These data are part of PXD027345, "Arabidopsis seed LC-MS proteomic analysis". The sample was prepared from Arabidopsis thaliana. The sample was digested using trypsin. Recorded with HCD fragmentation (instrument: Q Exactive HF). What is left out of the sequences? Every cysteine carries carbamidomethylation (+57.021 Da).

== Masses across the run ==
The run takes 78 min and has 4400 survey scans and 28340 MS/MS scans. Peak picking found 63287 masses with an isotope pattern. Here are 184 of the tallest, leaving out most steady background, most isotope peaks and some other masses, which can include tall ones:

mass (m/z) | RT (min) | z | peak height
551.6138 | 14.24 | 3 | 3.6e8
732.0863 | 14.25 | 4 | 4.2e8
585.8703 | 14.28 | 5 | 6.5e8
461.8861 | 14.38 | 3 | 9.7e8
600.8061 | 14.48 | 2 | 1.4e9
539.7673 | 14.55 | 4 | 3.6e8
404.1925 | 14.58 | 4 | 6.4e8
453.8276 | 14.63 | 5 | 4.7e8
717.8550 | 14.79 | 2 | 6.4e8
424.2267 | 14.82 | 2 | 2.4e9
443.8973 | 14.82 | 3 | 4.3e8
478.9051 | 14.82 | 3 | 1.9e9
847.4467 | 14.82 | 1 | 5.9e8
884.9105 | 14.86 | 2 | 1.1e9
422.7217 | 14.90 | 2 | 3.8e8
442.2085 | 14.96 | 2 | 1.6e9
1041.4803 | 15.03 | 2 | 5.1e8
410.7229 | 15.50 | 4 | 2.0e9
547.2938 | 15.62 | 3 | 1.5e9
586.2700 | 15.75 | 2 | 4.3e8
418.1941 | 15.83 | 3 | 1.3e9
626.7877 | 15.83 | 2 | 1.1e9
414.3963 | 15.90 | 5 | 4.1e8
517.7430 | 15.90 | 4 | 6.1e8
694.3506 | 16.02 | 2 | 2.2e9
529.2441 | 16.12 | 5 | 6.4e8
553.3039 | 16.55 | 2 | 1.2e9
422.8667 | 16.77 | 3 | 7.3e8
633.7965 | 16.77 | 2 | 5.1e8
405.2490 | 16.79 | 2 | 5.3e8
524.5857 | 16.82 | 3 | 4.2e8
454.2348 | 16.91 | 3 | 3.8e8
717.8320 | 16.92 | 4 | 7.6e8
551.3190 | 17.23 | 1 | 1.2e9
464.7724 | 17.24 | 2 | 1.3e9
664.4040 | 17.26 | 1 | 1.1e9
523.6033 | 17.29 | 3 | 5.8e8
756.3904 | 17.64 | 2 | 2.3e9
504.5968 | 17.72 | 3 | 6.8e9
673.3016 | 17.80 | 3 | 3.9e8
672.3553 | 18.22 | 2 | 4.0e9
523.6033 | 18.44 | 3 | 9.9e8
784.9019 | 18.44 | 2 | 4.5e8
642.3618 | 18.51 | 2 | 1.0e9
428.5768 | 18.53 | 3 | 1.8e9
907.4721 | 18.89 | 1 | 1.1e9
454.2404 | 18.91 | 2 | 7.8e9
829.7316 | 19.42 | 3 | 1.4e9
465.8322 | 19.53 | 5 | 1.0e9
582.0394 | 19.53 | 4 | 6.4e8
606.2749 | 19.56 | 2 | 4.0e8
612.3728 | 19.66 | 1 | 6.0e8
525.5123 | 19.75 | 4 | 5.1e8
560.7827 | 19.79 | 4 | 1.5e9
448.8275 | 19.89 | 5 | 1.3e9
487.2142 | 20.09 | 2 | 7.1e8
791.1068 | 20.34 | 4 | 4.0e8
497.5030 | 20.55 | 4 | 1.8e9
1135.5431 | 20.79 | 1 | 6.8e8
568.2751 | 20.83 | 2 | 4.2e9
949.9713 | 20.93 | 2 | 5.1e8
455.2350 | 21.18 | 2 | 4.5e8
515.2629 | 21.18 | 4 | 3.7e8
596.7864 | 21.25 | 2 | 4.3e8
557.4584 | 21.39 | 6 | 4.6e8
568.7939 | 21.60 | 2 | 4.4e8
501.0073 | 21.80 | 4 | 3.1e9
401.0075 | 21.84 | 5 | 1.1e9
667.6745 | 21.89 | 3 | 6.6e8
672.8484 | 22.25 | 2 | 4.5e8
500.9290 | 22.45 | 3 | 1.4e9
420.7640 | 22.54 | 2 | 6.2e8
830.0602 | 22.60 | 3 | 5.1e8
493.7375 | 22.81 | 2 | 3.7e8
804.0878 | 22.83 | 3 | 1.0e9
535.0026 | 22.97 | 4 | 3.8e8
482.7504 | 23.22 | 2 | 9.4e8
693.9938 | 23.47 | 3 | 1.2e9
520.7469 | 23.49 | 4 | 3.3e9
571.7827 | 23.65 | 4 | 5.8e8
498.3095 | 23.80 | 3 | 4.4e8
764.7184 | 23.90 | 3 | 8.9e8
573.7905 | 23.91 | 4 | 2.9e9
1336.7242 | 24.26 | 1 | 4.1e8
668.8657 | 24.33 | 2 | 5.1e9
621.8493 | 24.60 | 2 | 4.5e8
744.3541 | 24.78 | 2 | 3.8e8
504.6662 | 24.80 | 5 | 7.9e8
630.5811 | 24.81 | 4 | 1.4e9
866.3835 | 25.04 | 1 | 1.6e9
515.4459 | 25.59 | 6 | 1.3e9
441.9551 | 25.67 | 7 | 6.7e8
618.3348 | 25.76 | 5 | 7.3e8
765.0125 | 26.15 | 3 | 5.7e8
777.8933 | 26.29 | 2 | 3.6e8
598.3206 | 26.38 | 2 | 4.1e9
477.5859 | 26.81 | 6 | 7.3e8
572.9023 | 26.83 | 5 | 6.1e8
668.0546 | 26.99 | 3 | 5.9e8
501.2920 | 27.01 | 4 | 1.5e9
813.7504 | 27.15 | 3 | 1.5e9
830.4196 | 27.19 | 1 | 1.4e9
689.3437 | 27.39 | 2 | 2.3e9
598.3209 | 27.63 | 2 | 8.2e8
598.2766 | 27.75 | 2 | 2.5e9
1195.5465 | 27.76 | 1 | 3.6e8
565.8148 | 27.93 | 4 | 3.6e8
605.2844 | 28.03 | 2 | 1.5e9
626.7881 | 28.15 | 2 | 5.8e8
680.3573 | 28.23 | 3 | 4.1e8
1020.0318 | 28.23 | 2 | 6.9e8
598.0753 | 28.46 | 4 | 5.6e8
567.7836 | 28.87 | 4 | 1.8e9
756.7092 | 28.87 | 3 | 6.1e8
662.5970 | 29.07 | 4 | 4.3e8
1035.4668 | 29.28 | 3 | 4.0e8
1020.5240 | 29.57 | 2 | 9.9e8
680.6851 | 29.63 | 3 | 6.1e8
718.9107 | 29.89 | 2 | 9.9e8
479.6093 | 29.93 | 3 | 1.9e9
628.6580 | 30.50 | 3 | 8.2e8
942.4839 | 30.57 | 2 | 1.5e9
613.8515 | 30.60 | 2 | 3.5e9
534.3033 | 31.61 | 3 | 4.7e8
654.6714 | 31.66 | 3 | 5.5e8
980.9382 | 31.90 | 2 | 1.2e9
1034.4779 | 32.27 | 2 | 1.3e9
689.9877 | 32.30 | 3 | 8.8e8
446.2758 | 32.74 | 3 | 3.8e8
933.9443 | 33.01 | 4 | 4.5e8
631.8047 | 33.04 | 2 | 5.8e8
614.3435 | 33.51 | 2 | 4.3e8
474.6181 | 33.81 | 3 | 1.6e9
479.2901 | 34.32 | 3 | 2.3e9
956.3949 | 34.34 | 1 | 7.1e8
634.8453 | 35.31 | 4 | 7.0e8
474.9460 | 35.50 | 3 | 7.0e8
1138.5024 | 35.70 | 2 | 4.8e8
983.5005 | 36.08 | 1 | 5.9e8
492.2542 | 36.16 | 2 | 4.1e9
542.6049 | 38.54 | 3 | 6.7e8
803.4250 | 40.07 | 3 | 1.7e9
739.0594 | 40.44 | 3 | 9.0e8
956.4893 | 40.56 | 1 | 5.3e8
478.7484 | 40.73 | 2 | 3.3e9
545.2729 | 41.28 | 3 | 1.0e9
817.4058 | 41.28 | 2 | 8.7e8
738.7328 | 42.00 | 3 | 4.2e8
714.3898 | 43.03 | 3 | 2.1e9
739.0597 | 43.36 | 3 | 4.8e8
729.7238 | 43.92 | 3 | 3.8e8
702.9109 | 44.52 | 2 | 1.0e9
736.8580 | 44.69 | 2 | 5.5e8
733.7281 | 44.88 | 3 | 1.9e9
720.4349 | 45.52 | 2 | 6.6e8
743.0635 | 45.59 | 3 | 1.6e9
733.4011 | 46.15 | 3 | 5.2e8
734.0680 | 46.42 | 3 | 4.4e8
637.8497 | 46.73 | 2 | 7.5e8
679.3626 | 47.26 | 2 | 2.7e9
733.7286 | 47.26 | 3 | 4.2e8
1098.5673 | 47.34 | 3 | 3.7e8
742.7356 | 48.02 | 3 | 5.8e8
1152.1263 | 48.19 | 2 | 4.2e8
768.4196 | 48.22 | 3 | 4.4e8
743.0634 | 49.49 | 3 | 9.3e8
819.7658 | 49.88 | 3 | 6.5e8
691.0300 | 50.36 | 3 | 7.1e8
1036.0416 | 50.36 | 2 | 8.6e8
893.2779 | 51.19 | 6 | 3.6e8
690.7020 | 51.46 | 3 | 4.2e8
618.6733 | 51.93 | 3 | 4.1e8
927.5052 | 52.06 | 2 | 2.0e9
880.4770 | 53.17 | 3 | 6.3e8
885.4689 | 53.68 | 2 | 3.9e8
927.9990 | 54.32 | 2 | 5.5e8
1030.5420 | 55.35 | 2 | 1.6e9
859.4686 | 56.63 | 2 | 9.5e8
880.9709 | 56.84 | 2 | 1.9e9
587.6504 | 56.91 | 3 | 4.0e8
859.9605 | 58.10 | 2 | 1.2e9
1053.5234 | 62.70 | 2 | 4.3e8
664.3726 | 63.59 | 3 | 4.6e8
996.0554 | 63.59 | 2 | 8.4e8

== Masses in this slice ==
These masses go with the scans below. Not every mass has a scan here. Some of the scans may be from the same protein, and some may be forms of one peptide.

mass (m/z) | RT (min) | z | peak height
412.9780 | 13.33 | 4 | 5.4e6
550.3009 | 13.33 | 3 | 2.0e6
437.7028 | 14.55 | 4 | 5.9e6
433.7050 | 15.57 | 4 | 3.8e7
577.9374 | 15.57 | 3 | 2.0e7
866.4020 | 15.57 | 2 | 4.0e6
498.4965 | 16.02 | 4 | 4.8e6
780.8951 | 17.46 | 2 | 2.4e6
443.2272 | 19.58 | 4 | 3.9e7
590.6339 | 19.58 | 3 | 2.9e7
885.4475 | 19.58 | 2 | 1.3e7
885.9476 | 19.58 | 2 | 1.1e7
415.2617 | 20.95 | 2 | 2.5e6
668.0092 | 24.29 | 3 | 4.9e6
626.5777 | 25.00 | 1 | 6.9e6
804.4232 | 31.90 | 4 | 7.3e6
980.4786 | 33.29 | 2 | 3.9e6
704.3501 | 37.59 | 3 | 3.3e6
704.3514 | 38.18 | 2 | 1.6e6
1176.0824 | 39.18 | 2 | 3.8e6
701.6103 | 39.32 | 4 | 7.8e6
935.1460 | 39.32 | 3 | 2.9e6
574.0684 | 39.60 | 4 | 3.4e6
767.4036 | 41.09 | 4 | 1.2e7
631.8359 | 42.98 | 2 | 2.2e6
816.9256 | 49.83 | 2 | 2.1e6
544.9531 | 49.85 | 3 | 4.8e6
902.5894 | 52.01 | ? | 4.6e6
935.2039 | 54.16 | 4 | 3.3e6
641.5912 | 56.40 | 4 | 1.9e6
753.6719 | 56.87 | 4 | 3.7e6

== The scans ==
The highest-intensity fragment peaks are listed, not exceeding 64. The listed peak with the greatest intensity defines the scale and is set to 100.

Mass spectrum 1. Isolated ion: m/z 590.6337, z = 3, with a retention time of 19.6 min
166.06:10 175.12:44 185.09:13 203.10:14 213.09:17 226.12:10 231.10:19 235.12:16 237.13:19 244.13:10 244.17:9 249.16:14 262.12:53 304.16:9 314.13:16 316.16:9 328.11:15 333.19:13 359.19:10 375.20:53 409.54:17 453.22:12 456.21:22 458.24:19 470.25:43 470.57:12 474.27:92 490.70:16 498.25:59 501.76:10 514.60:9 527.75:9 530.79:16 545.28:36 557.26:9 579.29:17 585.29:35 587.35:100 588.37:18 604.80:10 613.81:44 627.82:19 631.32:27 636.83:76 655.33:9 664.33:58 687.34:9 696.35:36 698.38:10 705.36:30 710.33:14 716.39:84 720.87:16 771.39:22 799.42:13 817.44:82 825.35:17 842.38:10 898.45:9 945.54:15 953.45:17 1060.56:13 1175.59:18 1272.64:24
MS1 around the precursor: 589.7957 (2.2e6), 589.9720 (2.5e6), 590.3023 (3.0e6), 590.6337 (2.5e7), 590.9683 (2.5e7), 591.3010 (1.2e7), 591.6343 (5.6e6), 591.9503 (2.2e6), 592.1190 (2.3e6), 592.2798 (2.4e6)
Peak identities: y1 +R at 175.12; y2 +E at 304.16; y3 +A at 375.20; y4 +V at 474.27; y5 +L at 587.35; y6 +E at 716.39; y7 +T at 817.44; y8 +K at 945.54; y9 +D at 1060.56; y9++ at 530.79; y10 +D at 1175.59; y11 +P at 1272.64; y11++ at 636.83; y12++ +H at 705.36; b3 +GGF at 262.12; b5 +VH at 498.25; b7 +PD at 710.33; b8 +D at 825.35; b9 +K at 953.45; b10++ +T at 527.75; y6-H2O at 698.38; y10-H2O++ at 579.29; y11-H2O++ at 627.82; y12-H2O++ at 696.35; a5 at 470.25; internal PD-CO at 185.09; internal TE-CO at 203.10; internal PD at 213.09; internal TE at 231.10; internal HP at 235.12; internal VH at 237.13; internal DK at 244.13; internal PDD at 328.11; internal KTE at 359.19; internal PDDK at 456.21; internal PDDKT at 557.26
Best hit: GGFVHPDDKTELVAER - very strong
Source protein: Late embryogenesis abundant protein 32 (ECP31, Q9LJ95)

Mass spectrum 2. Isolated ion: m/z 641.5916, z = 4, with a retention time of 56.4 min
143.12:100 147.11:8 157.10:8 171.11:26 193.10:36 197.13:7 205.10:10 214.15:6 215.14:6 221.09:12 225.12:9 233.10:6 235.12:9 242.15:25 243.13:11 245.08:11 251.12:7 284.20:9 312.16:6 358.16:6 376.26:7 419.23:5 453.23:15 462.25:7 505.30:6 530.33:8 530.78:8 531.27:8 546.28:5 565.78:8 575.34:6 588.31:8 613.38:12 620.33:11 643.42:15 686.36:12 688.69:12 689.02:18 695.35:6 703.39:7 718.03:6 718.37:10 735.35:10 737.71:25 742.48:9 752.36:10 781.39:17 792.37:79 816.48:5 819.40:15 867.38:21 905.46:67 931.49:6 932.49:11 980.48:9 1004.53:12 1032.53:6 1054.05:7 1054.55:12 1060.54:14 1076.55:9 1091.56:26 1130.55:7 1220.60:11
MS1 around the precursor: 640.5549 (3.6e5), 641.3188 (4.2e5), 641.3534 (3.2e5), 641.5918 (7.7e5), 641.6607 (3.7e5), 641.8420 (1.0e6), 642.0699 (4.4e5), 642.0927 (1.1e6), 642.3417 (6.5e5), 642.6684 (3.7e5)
Peak identities: y1 +K at 147.11; y3 +TK at 376.26; y4 +E at 505.30; y5 +D at 620.33; y6 +D at 735.35; y7 +G at 792.37; y8 +I at 905.46; y8++ at 453.23; y9 +V at 1004.53; y10 +S at 1091.56; y10++ at 546.28; y11 +E at 1220.60; y19++ at 1076.55; y19+++ at 718.03; b2 +GI at 171.11; b3 +L at 284.20; a2 at 143.12; internal LQ-CO at 214.15; internal EL-CO at 215.14; internal EL-H2O at 225.12; internal PH at 235.12; internal LQ at 242.15; internal EL at 243.13; internal DE at 245.08; internal IDE at 358.16; internal PHNL at 462.25; y19+++ iso1 at 718.37
Best hit: GILQPHNLIDELESVIGDDETKK - very strong
Source protein: Sucrose synthase 3 (SUS3, Q9M111)

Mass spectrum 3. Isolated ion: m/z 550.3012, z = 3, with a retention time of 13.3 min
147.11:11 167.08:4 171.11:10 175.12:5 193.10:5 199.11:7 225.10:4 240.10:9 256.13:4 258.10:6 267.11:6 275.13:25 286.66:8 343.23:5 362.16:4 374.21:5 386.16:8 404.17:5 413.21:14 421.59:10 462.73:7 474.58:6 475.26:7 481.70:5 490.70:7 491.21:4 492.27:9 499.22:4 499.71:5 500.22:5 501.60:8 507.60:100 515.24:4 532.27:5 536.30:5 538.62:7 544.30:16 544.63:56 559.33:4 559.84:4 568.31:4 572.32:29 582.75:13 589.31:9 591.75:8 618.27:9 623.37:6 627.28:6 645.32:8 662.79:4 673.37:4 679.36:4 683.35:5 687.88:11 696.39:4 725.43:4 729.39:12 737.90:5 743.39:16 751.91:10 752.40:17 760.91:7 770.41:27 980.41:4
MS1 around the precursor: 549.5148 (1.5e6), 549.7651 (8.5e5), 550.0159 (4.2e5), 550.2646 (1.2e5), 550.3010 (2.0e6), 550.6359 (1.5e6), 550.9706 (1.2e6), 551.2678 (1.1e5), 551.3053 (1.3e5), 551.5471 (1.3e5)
Peak identities: y1 +K at 147.11; y3 +PV at 343.23; y6 +PRE at 725.43; y10+++ at 421.59; y11++ +E at 696.39; b7++ at 462.73; b9++ +PR at 589.31; b12++ +EPV at 751.91; y9-NH3++ at 559.33; y10-NH3++ at 623.37; y11-NH3++ at 687.88; b2-H2O at 240.10; b10-NH3++ at 645.32; b12-NH3++ at 743.39; parent-H2O+++ at 544.30; parent-NH3+++ at 544.63; b12++ iso1 at 752.40
Best hit: [+42.0106]-SQEQPRRPREPVK - strong
Source protein: Late embryogenesis abundant protein 32 (ECP31, Q9LJ95)
Likely interfering peptide: HSHHHSSSTPSAATPTPTAGAR [z=4] - y1 at 175.12; b2 at 225.10; b3 at 362.16; y4 at 374.21; y5 at 475.26; b4 at 499.22; y6 at 572.32; y7 at 673.37; y8 at 770.41

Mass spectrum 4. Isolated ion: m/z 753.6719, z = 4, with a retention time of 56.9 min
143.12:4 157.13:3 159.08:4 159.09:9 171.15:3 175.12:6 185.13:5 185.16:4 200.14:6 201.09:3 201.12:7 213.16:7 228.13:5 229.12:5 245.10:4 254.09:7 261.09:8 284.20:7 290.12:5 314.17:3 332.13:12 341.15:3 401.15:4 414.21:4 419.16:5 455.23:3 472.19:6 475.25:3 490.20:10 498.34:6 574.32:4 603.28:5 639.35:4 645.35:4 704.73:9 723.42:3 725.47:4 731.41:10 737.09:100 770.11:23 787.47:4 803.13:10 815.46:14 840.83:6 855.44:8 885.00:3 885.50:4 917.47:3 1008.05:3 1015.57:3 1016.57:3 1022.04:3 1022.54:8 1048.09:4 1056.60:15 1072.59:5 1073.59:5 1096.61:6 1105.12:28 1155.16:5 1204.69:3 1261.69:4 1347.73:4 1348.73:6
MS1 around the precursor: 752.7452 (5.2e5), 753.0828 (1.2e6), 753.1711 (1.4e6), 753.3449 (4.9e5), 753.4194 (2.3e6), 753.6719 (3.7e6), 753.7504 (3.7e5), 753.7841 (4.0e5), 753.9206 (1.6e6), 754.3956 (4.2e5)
Peak identities: y1 +R at 175.12; y15++ at 885.00; y18++ +PFV at 1056.60; y18+++ at 704.73; y19++ +P at 1105.12; y19+++ at 737.09; y20+++ +V at 770.11; y21+++ +V at 803.13; y22+++ +I at 840.83; y26++++ at 731.41; b2 +SA at 159.08; b3 +M at 290.12; b4 +E at 419.16; b5 +A at 490.20; b6 +I at 603.28; b23+++ at 815.46; y18-NH3++ at 1048.09; y19-NH3++ at 1096.61; b4-H2O at 401.15; b5-H2O at 472.19; internal AI-CO at 157.13; internal AI at 185.13; internal IV-CO at 185.16; internal EA at 201.09; internal IV at 213.16; internal ME at 261.09; internal AIV at 284.20; internal EAI at 314.17; internal AME at 332.13; imm. W at 159.09; y15++ iso1 at 885.50
Best hit: SAMEAIVVPPFVALAVRPRPGVWEYVR at M+2 - strong
Source protein: Sucrose synthase 3 (SUS3, Q9M111)

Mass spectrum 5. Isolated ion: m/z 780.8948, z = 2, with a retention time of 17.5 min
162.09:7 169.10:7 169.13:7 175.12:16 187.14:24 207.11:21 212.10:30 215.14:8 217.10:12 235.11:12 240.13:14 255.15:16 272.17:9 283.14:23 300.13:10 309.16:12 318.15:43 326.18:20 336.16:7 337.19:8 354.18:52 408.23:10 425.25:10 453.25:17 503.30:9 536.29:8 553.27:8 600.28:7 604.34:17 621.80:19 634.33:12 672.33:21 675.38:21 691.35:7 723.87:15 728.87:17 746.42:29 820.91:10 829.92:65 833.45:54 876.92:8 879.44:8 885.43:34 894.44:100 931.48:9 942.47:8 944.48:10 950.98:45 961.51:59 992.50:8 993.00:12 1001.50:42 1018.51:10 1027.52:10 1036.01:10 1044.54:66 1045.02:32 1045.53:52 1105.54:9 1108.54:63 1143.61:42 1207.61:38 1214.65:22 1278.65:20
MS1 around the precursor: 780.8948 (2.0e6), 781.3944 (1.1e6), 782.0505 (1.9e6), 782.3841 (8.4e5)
Peak identities: y1 +R at 175.12; y4 +TNI at 503.30; y5 +T at 604.34; y6 +A at 675.38; y7 +A at 746.42; y8 +S at 833.45; y9 +Q at 961.51; y10 +M[+15.9949] at 1108.54; y11 +V at 1207.61; y12 +A at 1278.65; y14++ +PA at 723.87; b3 +GGP at 212.10; b4 +A at 283.14; b5 +A at 354.18; b6 +V at 453.25; b7 +M[+15.9949] at 600.28; y8-H2O++ at 408.23; y9-NH3 at 944.48; y10-CH4SO at 1044.54; y11-CH4SO at 1143.61; y12-CH4SO at 1214.65; b7-CH4SO at 536.29; a4 at 255.15; a5 at 326.18; a6 at 425.25; internal PAA at 240.13
Best hit: GGPAAVM[+15.9949]QSAATTNIR - very strong
Source protein: Late embryogenesis abundant protein 32 (ECP31, Q9LJ95)

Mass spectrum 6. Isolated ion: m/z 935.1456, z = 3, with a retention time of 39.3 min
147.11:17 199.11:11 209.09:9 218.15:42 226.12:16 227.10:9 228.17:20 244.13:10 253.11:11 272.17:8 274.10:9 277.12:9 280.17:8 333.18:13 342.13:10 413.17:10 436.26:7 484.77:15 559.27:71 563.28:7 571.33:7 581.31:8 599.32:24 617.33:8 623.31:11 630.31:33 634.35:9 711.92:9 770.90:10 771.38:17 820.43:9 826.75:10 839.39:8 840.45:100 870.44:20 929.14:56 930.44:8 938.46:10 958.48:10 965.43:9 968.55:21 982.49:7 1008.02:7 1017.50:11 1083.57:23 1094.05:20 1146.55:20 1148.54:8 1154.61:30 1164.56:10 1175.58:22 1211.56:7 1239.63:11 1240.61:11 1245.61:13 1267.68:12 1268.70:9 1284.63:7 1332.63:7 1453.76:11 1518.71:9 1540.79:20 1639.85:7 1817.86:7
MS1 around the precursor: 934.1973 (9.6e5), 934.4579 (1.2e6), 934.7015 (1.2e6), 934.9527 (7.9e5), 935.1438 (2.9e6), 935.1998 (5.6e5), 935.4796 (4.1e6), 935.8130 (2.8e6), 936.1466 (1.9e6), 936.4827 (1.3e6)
Peak identities: y1 +K at 147.11; y2 +A at 218.15; y3 +D at 333.18; y5 +PE at 559.27; y6 +A at 630.31; y8 +PI at 840.45; y9 +K at 968.55; y9++ at 484.77; y10 +D at 1083.57; y11 +A at 1154.61; y12++ +L at 634.35; y14 +GE at 1453.76; y15 +S at 1540.79; y15++ at 770.90; y16 +V at 1639.85; y16++ at 820.43; y18++ +FE at 958.48; y19++ +V at 1008.02; y21++ +GD at 1094.05; y22++ +Y at 1175.58; y23++ +K at 1239.63; y23+++ at 826.75; b2 +EP at 227.10; b5 +VKY at 617.33; b10 at 1164.56; b18++ at 982.49; b2-H2O at 209.09; b4-H2O at 436.26; b5-H2O at 599.32; b7-H2O at 771.38; b8-H2O at 870.44; b9-H2O at 1017.50; b10-H2O at 1146.55; b11-H2O at 1245.61; b11-H2O++ at 623.31; b14-H2O at 1518.71; b17-H2O at 1817.86; b24-H2O++ at 1284.63; a2 at 199.11; parent-H2O+++ at 929.14; internal VK at 228.17; internal DK at 244.13; internal SGE at 274.10; internal FE at 277.12; internal PED at 342.13; internal APED at 413.17
Best hit: EPVKYGDVFEVSGELADKPIAPEDAK - very strong
Source protein: Late embryogenesis abundant protein 32 (ECP31, Q9LJ95)

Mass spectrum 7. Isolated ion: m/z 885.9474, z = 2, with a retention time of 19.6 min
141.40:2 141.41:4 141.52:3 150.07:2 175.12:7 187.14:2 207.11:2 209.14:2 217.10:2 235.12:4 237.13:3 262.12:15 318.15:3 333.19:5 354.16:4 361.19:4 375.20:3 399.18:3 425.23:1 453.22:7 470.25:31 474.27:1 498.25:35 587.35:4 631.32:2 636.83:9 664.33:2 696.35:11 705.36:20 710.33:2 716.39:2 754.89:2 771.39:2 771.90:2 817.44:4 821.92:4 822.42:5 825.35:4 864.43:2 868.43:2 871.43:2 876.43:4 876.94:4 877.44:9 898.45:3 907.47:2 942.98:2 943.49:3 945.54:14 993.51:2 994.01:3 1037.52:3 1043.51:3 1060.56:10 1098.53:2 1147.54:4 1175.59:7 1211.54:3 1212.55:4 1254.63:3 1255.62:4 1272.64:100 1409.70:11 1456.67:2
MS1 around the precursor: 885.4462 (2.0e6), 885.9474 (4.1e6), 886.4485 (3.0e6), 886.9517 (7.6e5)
Peak identities: y1 +R at 175.12; y3 +AE at 375.20; y4 +V at 474.27; y5 +L at 587.35; y6 +E at 716.39; y7 +T at 817.44; y8 +K at 945.54; y9 +D at 1060.56; y10 +D at 1175.59; y11 +P at 1272.64; y11++ at 636.83; y12 +H at 1409.70; y12++ at 705.36; y13++ +V at 754.89; b3 +GGF at 262.12; b4 +V at 361.19; b5 +H at 498.25; b7 +PD at 710.33; b8 +D at 825.35; y11-H2O at 1254.63; y11-NH3 at 1255.62; y12-H2O++ at 696.35; a4 at 333.19; a5 at 470.25; parent-H2O++ at 876.43; parent-NH3++ at 876.94; internal VH-CO at 209.14; internal HP at 235.12; internal VH at 237.13; parent-NH3++ iso1 at 877.44
Best hit: GGFVHPDDKTELVAER at M+1 - very strong
Source protein: Late embryogenesis abundant protein 32 (ECP31, Q9LJ95)

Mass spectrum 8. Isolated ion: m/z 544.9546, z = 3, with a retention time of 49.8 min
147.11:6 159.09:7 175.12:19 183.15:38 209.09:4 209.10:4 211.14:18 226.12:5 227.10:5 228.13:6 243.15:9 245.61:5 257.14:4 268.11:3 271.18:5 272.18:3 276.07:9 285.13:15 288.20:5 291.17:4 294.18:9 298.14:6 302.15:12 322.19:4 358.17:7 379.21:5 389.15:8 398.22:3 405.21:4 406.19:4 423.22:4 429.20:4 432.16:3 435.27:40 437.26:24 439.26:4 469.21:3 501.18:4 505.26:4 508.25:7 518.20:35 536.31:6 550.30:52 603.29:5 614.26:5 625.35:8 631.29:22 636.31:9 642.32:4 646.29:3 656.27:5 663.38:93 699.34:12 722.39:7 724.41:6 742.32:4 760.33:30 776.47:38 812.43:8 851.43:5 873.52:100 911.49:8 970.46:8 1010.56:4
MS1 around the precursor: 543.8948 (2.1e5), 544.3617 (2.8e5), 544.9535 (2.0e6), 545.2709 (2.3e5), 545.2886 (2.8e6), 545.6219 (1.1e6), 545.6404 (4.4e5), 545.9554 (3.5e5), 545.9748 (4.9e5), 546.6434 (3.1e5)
Peak identities: y1 +R at 175.12; y2 +L at 288.20; y3 +F at 435.27; y4 +D at 550.30; y5 +L at 663.38; y6 +L at 776.47; y7 +P at 873.52; y7++ at 437.26; b2 +NK at 243.15; b3 +D at 358.17; b4 +C at 518.20; b5 +L at 631.29; b6 +E at 760.33; b8 +PL at 970.46; y2-NH3 at 271.18; b2-NH3 at 226.12; b4-NH3 at 501.18; b5-NH3 at 614.26; b6-H2O at 742.32; a5 at 603.29; internal PL-CO at 183.15; internal EP-H2O at 209.09; internal PL at 211.14; internal EP at 227.10; internal DC at 276.07; internal DCL at 389.15; internal PLLD at 439.26
Best hit: NKDCLEPLLDFLR - very strong
Source protein: Sucrose synthase 3 (SUS3, Q9M111)
Likely interfering peptide: HAIGEQFEWIEFK [z=3] - y1 at 147.11; b2 at 209.10; y2 at 294.18; b3 at 322.19; b4 at 379.21; y3 at 423.22; b5 at 508.25; y4 at 536.31; b6 at 636.31; y5 at 722.39; y6 at 851.43

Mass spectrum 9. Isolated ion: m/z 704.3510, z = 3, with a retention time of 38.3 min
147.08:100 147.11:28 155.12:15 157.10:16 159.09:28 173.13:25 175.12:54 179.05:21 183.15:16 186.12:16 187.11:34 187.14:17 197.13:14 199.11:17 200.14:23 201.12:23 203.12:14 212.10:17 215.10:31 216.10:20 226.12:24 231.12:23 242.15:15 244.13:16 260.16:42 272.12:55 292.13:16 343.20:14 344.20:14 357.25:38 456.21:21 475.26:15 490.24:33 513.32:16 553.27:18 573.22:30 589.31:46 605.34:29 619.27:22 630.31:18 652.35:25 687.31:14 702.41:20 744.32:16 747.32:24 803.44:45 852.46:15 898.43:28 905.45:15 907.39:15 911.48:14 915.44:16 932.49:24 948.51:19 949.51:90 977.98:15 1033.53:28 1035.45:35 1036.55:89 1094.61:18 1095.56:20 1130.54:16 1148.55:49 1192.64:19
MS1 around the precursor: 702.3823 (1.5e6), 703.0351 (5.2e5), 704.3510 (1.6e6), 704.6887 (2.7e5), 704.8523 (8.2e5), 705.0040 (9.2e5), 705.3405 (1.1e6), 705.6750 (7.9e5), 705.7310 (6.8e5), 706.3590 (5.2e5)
Peak identities: y1 +R at 175.12; y5 at 605.34; y10 at 1094.61; y16++ at 898.43; b2 +NT at 216.10; y8-NH3 at 949.51; y8-NH3++ at 475.26
Best hit: NTVGQYESHGAFTLPGLYR at M+1 - weak
Source protein: Sucrose synthase 3 (SUS3, Q9M111), if the peptide is right

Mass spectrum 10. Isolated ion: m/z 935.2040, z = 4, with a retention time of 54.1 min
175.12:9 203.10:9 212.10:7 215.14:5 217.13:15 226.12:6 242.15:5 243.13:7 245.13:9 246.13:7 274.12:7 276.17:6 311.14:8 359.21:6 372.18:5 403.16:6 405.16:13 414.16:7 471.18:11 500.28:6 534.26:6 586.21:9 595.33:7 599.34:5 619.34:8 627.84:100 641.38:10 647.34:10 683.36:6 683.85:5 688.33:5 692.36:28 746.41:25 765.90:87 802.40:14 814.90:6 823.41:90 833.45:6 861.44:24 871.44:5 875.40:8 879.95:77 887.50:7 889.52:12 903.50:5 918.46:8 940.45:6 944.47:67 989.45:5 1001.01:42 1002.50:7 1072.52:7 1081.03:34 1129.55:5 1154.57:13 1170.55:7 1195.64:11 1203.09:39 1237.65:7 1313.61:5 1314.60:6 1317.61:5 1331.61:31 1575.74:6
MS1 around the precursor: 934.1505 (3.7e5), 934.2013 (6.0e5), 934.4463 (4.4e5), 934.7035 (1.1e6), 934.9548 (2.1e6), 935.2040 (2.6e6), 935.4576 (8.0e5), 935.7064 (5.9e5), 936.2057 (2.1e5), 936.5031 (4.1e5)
Peak identities: y1 +R at 175.12; y3 +PS at 359.21; y11++ at 627.84; y12++ +E at 692.36; y13++ +F at 765.90; y14++ +D at 823.41; y15++ +L at 879.95; y16++ +E at 944.47; y17++ +L at 1001.01; y18++ +C at 1081.03; y19++ +F at 1154.57; y20++ +P at 1203.09; y20+++ at 802.40; b2 +FK at 276.17; b4 +EE at 534.26; b5 +L at 647.34; b6 +V at 746.41; b7 +D at 861.44; b8 +G at 918.46; b10 +PN at 1129.55; b12 +SD at 1331.61; b14 +PF at 1575.74; b17++ +CLE at 989.45; y5-NH3 at 595.33; y11-NH3 at 1237.65; y12-H2O++ at 683.36; y12-NH3++ at 683.85; y14-NH3++ at 814.90; y15-NH3++ at 871.44; y18-NH3++ at 1072.52; b12-H2O at 1313.61; b12-NH3 at 1314.60; internal PN at 212.10; internal EL-CO at 215.14; internal PF-CO at 217.13; internal EL at 243.13; internal PF at 245.13; internal CL-CO at 246.13; internal CL at 274.12; internal EEL at 372.18; internal CLE at 403.16; internal PFC at 405.16; internal PNSD at 414.16; internal KEEL at 500.28
Best hit: FKEELVDGPNSDPFCLELDFEPFNANVPRPSR at M+2 - very strong
Source protein: Sucrose synthase 3 (SUS3, Q9M111)

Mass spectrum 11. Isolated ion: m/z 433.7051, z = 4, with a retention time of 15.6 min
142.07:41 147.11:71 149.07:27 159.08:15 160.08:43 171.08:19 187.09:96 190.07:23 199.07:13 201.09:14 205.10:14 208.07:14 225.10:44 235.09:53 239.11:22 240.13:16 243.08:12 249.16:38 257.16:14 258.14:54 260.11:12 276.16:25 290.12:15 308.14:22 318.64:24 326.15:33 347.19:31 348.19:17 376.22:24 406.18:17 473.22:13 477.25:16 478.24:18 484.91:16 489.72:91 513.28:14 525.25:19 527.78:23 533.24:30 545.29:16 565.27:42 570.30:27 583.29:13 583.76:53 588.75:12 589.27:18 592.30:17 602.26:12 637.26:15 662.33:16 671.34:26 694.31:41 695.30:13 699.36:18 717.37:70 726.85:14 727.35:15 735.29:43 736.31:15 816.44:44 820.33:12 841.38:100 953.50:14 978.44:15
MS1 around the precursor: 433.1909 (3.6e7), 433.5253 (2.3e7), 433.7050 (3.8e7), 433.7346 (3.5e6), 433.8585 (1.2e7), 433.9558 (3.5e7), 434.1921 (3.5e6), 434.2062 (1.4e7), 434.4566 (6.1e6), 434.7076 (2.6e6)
Peak identities: y1 +K at 147.11; y3 +TQ at 376.22; y4 +H at 513.28; y5 +G at 570.30; y6 +F at 717.37; y7 +V at 816.44; y8 +H at 953.50; y8++ at 477.25; y9++ +T at 527.78; y10++ +E at 592.30; y12++ +SA at 671.34; y2-H2O at 257.16; y2-NH3 at 258.14; y6-H2O at 699.36; y10-H2O++ at 583.29; y12-H2O++ at 662.33; y13-NH3++ at 726.85; a2 at 235.09; y13-NH3++ iso1 at 727.35
Best hit: MMQSAETHVFGHTQK - very strong
Source protein: Late embryogenesis abundant protein 32 (ECP31, Q9LJ95)

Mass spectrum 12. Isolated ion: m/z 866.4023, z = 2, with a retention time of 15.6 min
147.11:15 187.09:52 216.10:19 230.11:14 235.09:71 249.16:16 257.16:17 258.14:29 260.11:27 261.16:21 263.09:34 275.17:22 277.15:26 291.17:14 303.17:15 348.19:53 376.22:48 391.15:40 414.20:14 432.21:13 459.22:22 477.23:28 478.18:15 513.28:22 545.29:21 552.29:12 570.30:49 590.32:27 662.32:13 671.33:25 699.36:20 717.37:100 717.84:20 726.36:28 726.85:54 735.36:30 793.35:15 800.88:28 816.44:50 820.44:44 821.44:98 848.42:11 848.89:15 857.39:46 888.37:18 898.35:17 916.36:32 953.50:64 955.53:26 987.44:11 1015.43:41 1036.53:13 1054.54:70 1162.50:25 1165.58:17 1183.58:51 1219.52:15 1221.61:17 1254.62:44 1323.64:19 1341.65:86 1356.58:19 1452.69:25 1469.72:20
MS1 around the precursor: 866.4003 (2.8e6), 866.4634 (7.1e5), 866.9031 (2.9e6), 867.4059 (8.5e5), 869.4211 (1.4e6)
The same neutral mass as scan 11, at another charge and at about the same time. The peaks in common include scan 11's y1, y3, y4, y5, y6, y7, y8 and y12++.
Peak identities: y1 +K at 147.11; y2 +Q at 275.17; y3 +T at 376.22; y4 +H at 513.28; y5 +G at 570.30; y6 +F at 717.37; y7 +V at 816.44; y8 +H at 953.50; y9 +T at 1054.54; y10 +E at 1183.58; y11 +A at 1254.62; y12 +S at 1341.65; y12++ at 671.33; y13 +Q at 1469.72; y13++ at 735.36; y14++ +M at 800.88; b2 +MM at 263.09; b3 +Q at 391.15; b4 +S at 478.18; b8 at 916.36; b9 +V at 1015.43; b10 +F at 1162.50; b11 +G at 1219.52; b12 +H at 1356.58; b14++ +TQ at 793.35; y2-H2O at 257.16; y2-NH3 at 258.14; y5-H2O at 552.29; y6-H2O at 699.36; y9-H2O at 1036.53; y10-H2O at 1165.58; y12-H2O at 1323.64; y12-H2O++ at 662.32; y13-NH3 at 1452.69; y13-H2O++ at 726.36; y13-NH3++ at 726.85; b8-H2O at 898.35; a2 at 235.09; a8 at 888.37; a9 at 987.44; parent-H2O++ at 857.39; internal QS at 216.10; internal TQ at 230.11; internal MQ at 260.11
Best hit: MMQSAETHVFGHTQK - very strong
Source protein: Late embryogenesis abundant protein 32 (ECP31, Q9LJ95)

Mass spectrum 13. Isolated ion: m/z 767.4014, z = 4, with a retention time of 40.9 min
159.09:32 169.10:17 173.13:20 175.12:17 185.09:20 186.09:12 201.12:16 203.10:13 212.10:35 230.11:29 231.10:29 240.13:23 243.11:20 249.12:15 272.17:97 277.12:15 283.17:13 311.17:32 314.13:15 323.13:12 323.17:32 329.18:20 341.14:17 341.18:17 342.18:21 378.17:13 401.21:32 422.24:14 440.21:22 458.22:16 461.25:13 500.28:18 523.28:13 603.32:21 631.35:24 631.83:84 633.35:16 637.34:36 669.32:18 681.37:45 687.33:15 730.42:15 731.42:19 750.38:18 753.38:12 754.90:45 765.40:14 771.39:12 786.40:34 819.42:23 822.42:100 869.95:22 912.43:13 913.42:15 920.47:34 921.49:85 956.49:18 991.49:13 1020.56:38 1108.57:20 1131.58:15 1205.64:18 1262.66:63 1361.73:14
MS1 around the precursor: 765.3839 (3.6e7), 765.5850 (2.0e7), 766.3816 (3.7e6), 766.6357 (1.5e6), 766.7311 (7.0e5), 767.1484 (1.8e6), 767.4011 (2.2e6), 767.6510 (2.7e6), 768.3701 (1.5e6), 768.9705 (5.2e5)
Peak identities: y1 +R at 175.12; y2 +P at 272.17; y3 +E at 401.21; y4 +V at 500.28; y5 +H at 637.34; y6 +Q at 765.40; y7 +G at 822.42; y8 +V at 921.49; y8++ at 461.25; y9 +V at 1020.56; y11 +GQ at 1205.64; y11++ at 603.32; y12 +G at 1262.66; y12++ at 631.83; y13 +V at 1361.73; y13++ at 681.37; y14++ +F at 754.90; y15++ +E at 819.42; y16++ +T at 869.95; y17++ +T at 920.47; b3 +GAT at 230.11; b4 +V at 329.18; b5 +E at 458.22; b7 +QT at 687.33; b8 +V at 786.40; y10-NH3 at 1131.58; b3-H2O at 212.10; b4-H2O at 311.17; b7-H2O at 669.32; b12-H2O at 1108.57; internal PA at 169.10; internal TV-CO at 173.13; internal TT-H2O at 185.09; internal GQ at 186.09; internal TV at 201.12; internal TT at 203.10; internal TE at 231.10; internal PAA at 240.13; internal GGQ at 243.11; internal EF-CO at 249.12; internal EF at 277.12; internal PAAT at 341.18; internal VGGQ at 342.18; internal TEF at 378.17
Best hit: GATVEQTVPAATVTTEFVGGQVVGQHVEPR at M+2 - very strong
Source protein: Late embryogenesis abundant protein 32 (ECP31, Q9LJ95)

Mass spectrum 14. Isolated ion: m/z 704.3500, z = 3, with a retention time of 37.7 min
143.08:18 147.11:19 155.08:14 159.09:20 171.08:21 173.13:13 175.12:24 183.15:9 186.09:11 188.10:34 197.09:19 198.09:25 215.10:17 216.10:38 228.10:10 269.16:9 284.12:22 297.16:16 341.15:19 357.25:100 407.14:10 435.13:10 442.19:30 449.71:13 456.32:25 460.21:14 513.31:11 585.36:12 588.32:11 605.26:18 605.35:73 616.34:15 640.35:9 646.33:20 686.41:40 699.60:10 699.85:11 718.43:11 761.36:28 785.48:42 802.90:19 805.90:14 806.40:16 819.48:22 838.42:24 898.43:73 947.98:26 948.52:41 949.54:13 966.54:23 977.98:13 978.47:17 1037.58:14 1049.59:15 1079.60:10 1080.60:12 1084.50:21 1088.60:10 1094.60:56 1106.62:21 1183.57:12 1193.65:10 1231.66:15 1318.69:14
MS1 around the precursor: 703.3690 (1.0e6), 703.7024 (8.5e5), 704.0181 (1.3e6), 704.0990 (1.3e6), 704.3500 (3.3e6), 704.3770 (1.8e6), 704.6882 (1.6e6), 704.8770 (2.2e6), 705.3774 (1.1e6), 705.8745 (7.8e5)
Peak identities: y1 +R at 175.12; y5 at 605.35; y6 +L at 718.43; y7 +T at 819.48; y8 +F at 966.54; y9 +A at 1037.58; y10 +G at 1094.60; y11 +H at 1231.66; y11++ at 616.34; y12 +S at 1318.69; y14++ +YE at 805.90; y16++ +GQ at 898.43; y17++ +V at 947.98; b2 +NT at 216.10; y5-NH3 at 588.32; y8-H2O at 948.52; b2-H2O at 198.09; b3-H2O at 297.16; a2 at 188.10; y14++ iso1 at 806.40
Best hit: NTVGQYESHGAFTLPGLYR at M+1 - very strong
Source protein: Sucrose synthase 3 (SUS3, Q9M111)

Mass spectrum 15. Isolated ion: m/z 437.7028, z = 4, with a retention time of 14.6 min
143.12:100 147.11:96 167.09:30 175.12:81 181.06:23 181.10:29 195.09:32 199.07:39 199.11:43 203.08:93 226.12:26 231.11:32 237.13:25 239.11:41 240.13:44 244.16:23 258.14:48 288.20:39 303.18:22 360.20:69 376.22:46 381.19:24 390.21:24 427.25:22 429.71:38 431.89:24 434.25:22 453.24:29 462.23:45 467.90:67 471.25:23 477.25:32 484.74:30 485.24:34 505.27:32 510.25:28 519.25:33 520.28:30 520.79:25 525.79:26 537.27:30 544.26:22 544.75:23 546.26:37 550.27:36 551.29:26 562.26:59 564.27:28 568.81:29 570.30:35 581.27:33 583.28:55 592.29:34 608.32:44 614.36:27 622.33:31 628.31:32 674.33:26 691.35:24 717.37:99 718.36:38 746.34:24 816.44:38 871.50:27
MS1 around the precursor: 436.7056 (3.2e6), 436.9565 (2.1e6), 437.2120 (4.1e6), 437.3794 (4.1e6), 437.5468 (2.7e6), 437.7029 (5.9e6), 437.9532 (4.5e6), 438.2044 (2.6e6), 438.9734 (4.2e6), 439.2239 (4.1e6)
Against scan 11, the neutral mass is about 15.99 Da heavier. Recurring here: that scan's y1, y3, y5, y6, y7, y8++ and y10++.
Peak identities: y1 +K at 147.11; y3 +TQ at 376.22; y5 +GH at 570.30; y6 +F at 717.37; y7 +V at 816.44; y8++ +H at 477.25; y10++ +ET at 592.29; y2-NH3 at 258.14
Best hit: M[+15.9949]MQSAETHVFGHTQK - moderate; MM[+15.9949]QSAETHVFGHTQK - very weak
Source protein: Late embryogenesis abundant protein 32 (ECP31, Q9LJ95)

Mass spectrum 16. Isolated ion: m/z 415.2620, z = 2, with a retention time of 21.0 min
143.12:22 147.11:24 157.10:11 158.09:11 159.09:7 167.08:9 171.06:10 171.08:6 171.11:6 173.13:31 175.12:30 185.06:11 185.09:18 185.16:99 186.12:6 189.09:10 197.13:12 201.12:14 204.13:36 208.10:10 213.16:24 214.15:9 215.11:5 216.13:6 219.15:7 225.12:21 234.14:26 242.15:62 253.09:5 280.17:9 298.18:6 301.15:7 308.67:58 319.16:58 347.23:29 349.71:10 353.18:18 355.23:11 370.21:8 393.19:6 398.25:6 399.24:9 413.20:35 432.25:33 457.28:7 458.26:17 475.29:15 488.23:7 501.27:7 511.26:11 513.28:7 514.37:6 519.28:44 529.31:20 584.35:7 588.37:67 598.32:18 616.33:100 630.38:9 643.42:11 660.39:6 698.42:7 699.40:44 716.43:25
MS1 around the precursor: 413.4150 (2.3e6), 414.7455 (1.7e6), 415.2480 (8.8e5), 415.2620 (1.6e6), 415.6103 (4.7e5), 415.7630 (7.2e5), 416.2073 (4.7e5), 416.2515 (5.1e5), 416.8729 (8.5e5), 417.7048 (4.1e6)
Peak identities: y1 +K at 147.11; y2 +S at 234.14; y3 +L at 347.23; y4 +Q at 475.29; y5 +I at 588.37; y6 +Q at 716.43; b2 +LQ at 242.15; b3 +I at 355.23; y2-H2O at 216.13; y4-NH3 at 458.26; y6-H2O at 698.42; y6-NH3 at 699.40; y6-H2O++ at 349.71; b2-NH3 at 225.12; a2 at 214.15; internal QIQ at 370.21
Best hit: LQIQLSK - very strong
Source protein: Sucrose synthase 3 (SUS3, Q9M111)

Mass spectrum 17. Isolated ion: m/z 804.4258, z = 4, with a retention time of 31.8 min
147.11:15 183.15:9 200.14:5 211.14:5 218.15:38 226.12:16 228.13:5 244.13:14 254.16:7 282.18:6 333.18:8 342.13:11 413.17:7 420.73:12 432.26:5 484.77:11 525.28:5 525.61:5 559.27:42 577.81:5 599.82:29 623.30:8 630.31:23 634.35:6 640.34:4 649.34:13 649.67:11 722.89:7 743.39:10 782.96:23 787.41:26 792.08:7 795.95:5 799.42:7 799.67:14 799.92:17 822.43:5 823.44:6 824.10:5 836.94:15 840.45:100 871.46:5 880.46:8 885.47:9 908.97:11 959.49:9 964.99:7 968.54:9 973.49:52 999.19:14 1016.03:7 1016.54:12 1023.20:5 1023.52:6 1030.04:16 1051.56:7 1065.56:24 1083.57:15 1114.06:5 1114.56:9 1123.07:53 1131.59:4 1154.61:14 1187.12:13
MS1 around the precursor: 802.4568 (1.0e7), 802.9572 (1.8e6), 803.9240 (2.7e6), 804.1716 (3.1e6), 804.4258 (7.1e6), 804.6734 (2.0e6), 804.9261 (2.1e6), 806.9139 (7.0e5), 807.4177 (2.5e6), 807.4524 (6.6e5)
Peak identities: y1 +K at 147.11; y2 +A at 218.15; y3 +D at 333.18; y5 +PE at 559.27; y6 +A at 630.31; y7 +I at 743.39; y8 +P at 840.45; y8++ at 420.73; y9 +K at 968.54; y9++ at 484.77; y10 +D at 1083.57; y11 +A at 1154.61; y11++ at 577.81; y12++ +L at 634.35; b2 +RP at 254.16; b7++ at 432.26; b10++ +YGD at 599.82; b12++ +VF at 722.89; b13++ +E at 787.41; b13+++ at 525.28; b14++ +V at 836.94; b15++ +S at 880.46; b16++ +G at 908.97; b17++ +E at 973.49; b18++ +L at 1030.04; b19++ +A at 1065.56; b20++ +D at 1123.07; b21++ +K at 1187.12; b22+++ +P at 824.10; b24+++ +IA at 885.47; b27+++ +PED at 999.19; y2-H2O at 200.14; y8-H2O at 822.43; b15-H2O++ at 871.46; b17-NH3++ at 964.99; b20-H2O++ at 1114.06; b20-NH3++ at 1114.56; parent-H2O++++ at 799.42; parent-NH3++++ at 799.67; internal PI-CO at 183.15; internal PI at 211.14; internal DK at 244.13; internal PIA at 282.18; internal PED at 342.13; internal APED at 413.17; internal PIAPED at 623.30; parent-NH3++++ iso1 at 799.92; y8-H2O iso1 at 823.44
Best hit: RPREPVKYGDVFEVSGELADKPIAPEDAK at M+2 - very strong
Source protein: Late embryogenesis abundant protein 32 (ECP31, Q9LJ95)

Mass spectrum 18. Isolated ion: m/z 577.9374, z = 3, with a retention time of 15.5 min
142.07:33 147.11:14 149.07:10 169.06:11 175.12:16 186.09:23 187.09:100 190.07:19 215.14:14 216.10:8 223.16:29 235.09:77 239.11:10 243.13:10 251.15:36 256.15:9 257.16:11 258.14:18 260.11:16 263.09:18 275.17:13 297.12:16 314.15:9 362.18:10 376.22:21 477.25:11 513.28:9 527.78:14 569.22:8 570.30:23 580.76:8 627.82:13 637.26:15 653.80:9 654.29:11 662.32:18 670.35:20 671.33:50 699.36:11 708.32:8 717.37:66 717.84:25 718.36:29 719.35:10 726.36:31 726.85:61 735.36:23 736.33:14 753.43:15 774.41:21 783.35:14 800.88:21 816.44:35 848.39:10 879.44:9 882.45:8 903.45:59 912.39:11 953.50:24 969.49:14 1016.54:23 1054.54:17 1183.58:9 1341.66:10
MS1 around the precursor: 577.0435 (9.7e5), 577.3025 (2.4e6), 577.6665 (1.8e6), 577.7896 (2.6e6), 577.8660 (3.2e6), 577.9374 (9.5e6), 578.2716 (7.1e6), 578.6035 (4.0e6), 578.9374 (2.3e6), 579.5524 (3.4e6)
Same neutral mass as scan 12, in a different charge state and at about the same time. Recurring here: scan 12's y7, y8, y9, y10, y12, y12++, y13++ and y14++.
Peak identities: y1 +K at 147.11; y2 +Q at 275.17; y3 +T at 376.22; y4 +H at 513.28; y5 +G at 570.30; y6 +F at 717.37; y7 +V at 816.44; y8 +H at 953.50; y8++ at 477.25; y9 +T at 1054.54; y9++ at 527.78; y10 +E at 1183.58; y11++ +A at 627.82; y12 +S at 1341.66; y12++ at 671.33; y13++ +Q at 735.36; y14++ +M at 800.88; b2 +MM at 263.09; y2-H2O at 257.16; y2-NH3 at 258.14; y6-H2O at 699.36; y12-H2O++ at 662.32; y13-H2O++ at 726.36; y13-NH3++ at 726.85; a2 at 235.09; internal QS at 216.10; internal TH at 239.11; internal MQ at 260.11
Best hit: MMQSAETHVFGHTQK - very strong
Source protein: Late embryogenesis abundant protein 32 (ECP31, Q9LJ95)

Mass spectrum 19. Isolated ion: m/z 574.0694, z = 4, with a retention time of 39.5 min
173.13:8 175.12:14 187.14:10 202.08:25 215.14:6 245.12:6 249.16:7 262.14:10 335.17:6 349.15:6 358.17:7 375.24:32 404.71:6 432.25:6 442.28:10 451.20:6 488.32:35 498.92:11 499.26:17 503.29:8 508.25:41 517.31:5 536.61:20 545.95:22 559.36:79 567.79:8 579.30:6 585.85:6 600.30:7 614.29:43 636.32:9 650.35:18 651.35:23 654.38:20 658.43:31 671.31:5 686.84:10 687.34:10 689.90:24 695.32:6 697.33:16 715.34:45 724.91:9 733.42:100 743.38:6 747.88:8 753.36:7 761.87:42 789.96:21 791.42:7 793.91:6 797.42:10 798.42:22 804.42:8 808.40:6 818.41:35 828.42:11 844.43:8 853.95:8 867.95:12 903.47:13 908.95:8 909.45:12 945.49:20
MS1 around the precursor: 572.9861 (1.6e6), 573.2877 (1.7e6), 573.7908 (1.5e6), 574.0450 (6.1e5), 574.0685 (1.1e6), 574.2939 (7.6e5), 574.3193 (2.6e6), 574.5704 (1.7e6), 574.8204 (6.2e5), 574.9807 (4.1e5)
Peak identities: y3 +LSR at 375.24; y4 +L at 488.32; y5 +A at 559.36; y6 +V at 658.43; y10++ at 585.85; y11++ +H at 654.38; y12++ +A at 689.90; y13++ +S at 733.42; y14++ +L at 789.96; b4 at 499.26; b5 +D at 614.29; b6 +T at 715.34; b6++ at 358.17; b7 +L at 828.42; b13++ at 761.87; b13+++ at 508.25; b14++ +L at 818.41; b14+++ at 545.95; b15++ +V at 867.95; b16++ +A at 903.47; y2-NH3 at 245.12; y13-NH3++ at 724.91; b6-H2O at 697.33; b13-NH3++ at 753.36; a6 at 687.34
Best hit: DRVQDTLSAHRNELVALLSR - very strong
Source protein: Sucrose synthase 3 (SUS3, Q9M111)

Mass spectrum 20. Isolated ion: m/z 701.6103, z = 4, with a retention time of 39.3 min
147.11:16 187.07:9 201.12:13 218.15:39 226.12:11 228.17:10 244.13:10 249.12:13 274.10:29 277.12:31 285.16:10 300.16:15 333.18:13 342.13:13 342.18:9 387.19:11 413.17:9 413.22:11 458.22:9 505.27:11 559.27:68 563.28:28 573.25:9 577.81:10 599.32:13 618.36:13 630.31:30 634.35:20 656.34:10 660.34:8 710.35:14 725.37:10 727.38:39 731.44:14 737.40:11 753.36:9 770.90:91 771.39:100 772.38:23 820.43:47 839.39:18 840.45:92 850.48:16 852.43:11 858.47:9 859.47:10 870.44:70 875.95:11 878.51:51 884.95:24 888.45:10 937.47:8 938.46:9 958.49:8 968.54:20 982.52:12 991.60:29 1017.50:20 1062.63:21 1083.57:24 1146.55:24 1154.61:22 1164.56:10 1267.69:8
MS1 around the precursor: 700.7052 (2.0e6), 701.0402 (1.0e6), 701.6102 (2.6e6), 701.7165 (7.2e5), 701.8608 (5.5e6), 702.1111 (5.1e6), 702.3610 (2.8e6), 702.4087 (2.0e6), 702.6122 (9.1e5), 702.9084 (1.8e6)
Same neutral mass as scan 6, at another charge and at about the same time. Recurring here: scan 6's y8, y9, y10, y11, y12++, y15++, y16++ and y18++.
Peak identities: y1 +K at 147.11; y2 +A at 218.15; y3 +D at 333.18; y5 +PE at 559.27; y6 +A at 630.31; y8 +PI at 840.45; y9 +K at 968.54; y10 +D at 1083.57; y11 +A at 1154.61; y11++ at 577.81; y12 +L at 1267.69; y12++ at 634.35; y14++ +GE at 727.38; y15++ +S at 770.90; y16++ +V at 820.43; y17++ +E at 884.95; y18++ +F at 958.49; b8 at 888.45; b10 +FE at 1164.56; b20+++ at 725.37; y2-NH3 at 201.12; y17-H2O++ at 875.95; b5-H2O at 599.32; b6-H2O at 656.34; b8-H2O at 870.44; b9-H2O at 1017.50; b10-H2O at 1146.55; internal GE at 187.07; internal VK at 228.17; internal DK at 244.13; internal FE-CO at 249.12; internal SGE at 274.10; internal FE at 277.12; internal GEL at 300.16; internal PED at 342.13; internal SGEL at 387.19; internal APED at 413.17
Best hit: EPVKYGDVFEVSGELADKPIAPEDAK - very strong
Source protein: Late embryogenesis abundant protein 32 (ECP31, Q9LJ95)

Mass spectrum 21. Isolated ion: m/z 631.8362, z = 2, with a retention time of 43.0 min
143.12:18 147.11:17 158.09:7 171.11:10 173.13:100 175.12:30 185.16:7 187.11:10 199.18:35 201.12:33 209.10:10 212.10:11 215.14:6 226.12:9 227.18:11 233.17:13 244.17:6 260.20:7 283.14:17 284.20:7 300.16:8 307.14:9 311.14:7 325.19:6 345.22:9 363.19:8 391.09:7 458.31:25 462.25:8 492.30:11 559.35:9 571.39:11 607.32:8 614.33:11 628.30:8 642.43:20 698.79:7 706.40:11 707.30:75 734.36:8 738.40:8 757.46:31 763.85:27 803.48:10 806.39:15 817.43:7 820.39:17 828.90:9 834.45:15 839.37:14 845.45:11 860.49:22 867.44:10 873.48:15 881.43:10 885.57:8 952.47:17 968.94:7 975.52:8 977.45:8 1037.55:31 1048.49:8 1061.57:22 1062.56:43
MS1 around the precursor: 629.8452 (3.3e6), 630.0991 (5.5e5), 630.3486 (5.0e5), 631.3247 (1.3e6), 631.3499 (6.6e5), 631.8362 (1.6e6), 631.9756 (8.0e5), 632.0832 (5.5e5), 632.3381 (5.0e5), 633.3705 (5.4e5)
Peak identities: y1 +K at 147.11; y2 +L at 260.20; y5 +GEI at 559.35; y7 +PF at 803.48; y8 +G at 860.49; y9 +D at 975.52; y10 +S at 1062.56; b2 +SL at 201.12; a2 at 173.13; internal GEI at 300.16
Best hit: SLSDGPFGEILK - very strong
Source protein: Sucrose synthase 3 (SUS3, Q9M111)

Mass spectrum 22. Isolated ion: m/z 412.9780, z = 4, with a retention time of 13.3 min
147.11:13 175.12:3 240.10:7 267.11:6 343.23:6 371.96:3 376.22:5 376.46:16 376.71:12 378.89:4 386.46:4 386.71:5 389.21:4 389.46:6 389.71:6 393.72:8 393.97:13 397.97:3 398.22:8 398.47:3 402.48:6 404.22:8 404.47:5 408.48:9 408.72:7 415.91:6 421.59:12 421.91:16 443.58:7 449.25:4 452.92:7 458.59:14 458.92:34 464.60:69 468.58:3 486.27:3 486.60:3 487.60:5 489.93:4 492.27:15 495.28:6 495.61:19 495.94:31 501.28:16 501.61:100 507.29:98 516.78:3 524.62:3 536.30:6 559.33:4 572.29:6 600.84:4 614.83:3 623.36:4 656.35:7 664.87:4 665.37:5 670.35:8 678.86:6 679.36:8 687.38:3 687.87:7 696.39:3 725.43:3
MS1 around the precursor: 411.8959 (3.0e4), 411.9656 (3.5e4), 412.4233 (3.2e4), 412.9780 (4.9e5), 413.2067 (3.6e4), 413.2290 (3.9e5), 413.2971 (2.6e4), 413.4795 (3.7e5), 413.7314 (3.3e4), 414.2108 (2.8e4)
Same neutral mass as scan 3, in a different charge state and at about the same time. Recurring here: that scan's y1, y3, y6, y10+++ and y11++.
Peak identities: y1 +K at 147.11; y3 +PV at 343.23; y6 +PRE at 725.43; y10+++ at 421.59; y11++ +E at 696.39; y11+++ at 464.60; y12+++ +Q at 507.29; b11+++ at 468.58; y9-NH3++ at 559.33; y10-NH3++ at 623.36; y11-NH3++ at 687.87; b2-H2O at 240.10; parent-H2O++++ at 408.48; parent-NH3++++ at 408.72
Best hit: [+42.0106]-SQEQPRRPREPVK - very strong
Source protein: Late embryogenesis abundant protein 32 (ECP31, Q9LJ95)

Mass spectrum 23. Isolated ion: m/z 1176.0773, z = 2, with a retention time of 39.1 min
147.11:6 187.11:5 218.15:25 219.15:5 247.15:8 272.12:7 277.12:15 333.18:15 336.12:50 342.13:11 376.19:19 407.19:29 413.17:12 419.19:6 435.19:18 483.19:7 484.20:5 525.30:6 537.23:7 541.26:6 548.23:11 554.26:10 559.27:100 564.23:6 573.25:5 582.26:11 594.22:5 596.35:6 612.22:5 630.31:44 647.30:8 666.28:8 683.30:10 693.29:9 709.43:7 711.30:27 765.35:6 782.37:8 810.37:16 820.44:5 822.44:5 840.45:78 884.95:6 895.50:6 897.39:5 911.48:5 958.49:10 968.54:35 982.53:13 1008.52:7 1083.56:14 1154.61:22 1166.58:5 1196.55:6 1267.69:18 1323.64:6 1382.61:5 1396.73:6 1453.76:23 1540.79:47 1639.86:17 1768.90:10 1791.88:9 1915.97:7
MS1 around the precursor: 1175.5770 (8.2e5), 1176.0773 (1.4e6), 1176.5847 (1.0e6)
Peak identities: y1 +K at 147.11; y2 +A at 218.15; y3 +D at 333.18; y5 +PE at 559.27; y6 +A at 630.31; y8 +PI at 840.45; y9 +K at 968.54; y10 +D at 1083.56; y11 +A at 1154.61; y12 +L at 1267.69; y13 +E at 1396.73; y14 +G at 1453.76; y15 +S at 1540.79; y16 +V at 1639.86; y16++ at 820.44; y17 +E at 1768.90; y17++ at 884.95; y18 +F at 1915.97; y18++ at 958.49; b3 +YGD at 336.12; b4 +V at 435.19; b5 +F at 582.26; b6 +E at 711.30; b7 +V at 810.37; b8 +S at 897.39; b11 +GEL at 1196.55; b13 +AD at 1382.61; b17 at 1791.88; y5-H2O at 541.26; y8-H2O at 822.44; b6-H2O at 693.29; a4 at 407.19; a5 at 554.26; a6 at 683.30; a7 at 782.37; parent-H2O++ at 1166.58; internal VS at 187.11; internal VF-CO at 219.15; internal VF at 247.15; internal GDV at 272.12; internal FE at 277.12; internal PED at 342.13; internal VFE at 376.19; internal APED at 413.17; internal GDVF at 419.19
Best hit: YGDVFEVSGELADKPIAPEDAK at M+1 - very strong
Source protein: Late embryogenesis abundant protein 32 (ECP31, Q9LJ95)

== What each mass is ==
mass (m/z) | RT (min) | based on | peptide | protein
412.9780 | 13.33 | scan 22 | [+42.0106]-SQEQPRRPREPVK | ECP31
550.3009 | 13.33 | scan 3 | [+42.0106]-SQEQPRRPREPVK | ECP31
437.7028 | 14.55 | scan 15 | M[+15.9949]MQSAETHVFGHTQK (site uncertain) | ECP31
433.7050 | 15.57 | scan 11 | MMQSAETHVFGHTQK | ECP31
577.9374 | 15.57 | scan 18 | MMQSAETHVFGHTQK | ECP31
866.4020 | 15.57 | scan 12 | MMQSAETHVFGHTQK | ECP31
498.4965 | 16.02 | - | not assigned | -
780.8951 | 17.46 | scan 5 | GGPAAVM[+15.9949]QSAATTNIR | ECP31
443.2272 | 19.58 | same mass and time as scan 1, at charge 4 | GGFVHPDDKTELVAER | ECP31
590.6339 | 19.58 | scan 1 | GGFVHPDDKTELVAER | ECP31
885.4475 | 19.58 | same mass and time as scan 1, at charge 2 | GGFVHPDDKTELVAER | ECP31
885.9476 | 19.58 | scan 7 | GGFVHPDDKTELVAER at M+1 | ECP31
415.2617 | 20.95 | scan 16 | LQIQLSK | SUS3
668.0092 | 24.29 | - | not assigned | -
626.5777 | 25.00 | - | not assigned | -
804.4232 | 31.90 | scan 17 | RPREPVKYGDVFEVSGELADKPIAPEDAK at M+2 | ECP31
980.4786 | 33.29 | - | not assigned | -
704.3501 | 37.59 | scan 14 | NTVGQYESHGAFTLPGLYR at M+1 | SUS3
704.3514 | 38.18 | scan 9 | NTVGQYESHGAFTLPGLYR at M+1 (only a guess) | SUS3, if the peptide is right
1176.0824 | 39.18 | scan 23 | YGDVFEVSGELADKPIAPEDAK at M+1 | ECP31
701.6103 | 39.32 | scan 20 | EPVKYGDVFEVSGELADKPIAPEDAK | ECP31
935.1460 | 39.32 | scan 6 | EPVKYGDVFEVSGELADKPIAPEDAK | ECP31
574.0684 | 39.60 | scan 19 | DRVQDTLSAHRNELVALLSR | SUS3
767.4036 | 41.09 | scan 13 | GATVEQTVPAATVTTEFVGGQVVGQHVEPR at M+2 | ECP31
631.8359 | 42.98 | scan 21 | SLSDGPFGEILK | SUS3
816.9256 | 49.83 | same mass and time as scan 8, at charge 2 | NKDCLEPLLDFLR | SUS3
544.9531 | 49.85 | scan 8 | NKDCLEPLLDFLR | SUS3
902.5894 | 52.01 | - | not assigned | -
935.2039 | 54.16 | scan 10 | FKEELVDGPNSDPFCLELDFEPFNANVPRPSR at M+2 | SUS3
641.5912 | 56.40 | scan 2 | GILQPHNLIDELESVIGDDETKK | SUS3
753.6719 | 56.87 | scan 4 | SAMEAIVVPPFVALAVRPRPGVWEYVR at M+2 | SUS3

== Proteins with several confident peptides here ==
- Scans 1, 3, 5, 6, 7, 11, 12, 13, 15, 17, 18, 20, 22 and 23: 8 peptides of Late embryogenesis abundant protein 32 (ECP31, Q9LJ95). These scans cover residues 2-113 of its 256 residues.
- Scans 2, 4, 8, 10, 14, 16, 19 and 21: 8 peptides of Sucrose synthase 3 (SUS3, Q9M111). These scans cover residues 14-33, 40-101, 120-151, 173-185, 206-212 and 491-509 of its 809 residues. Scan 9 may belong here too.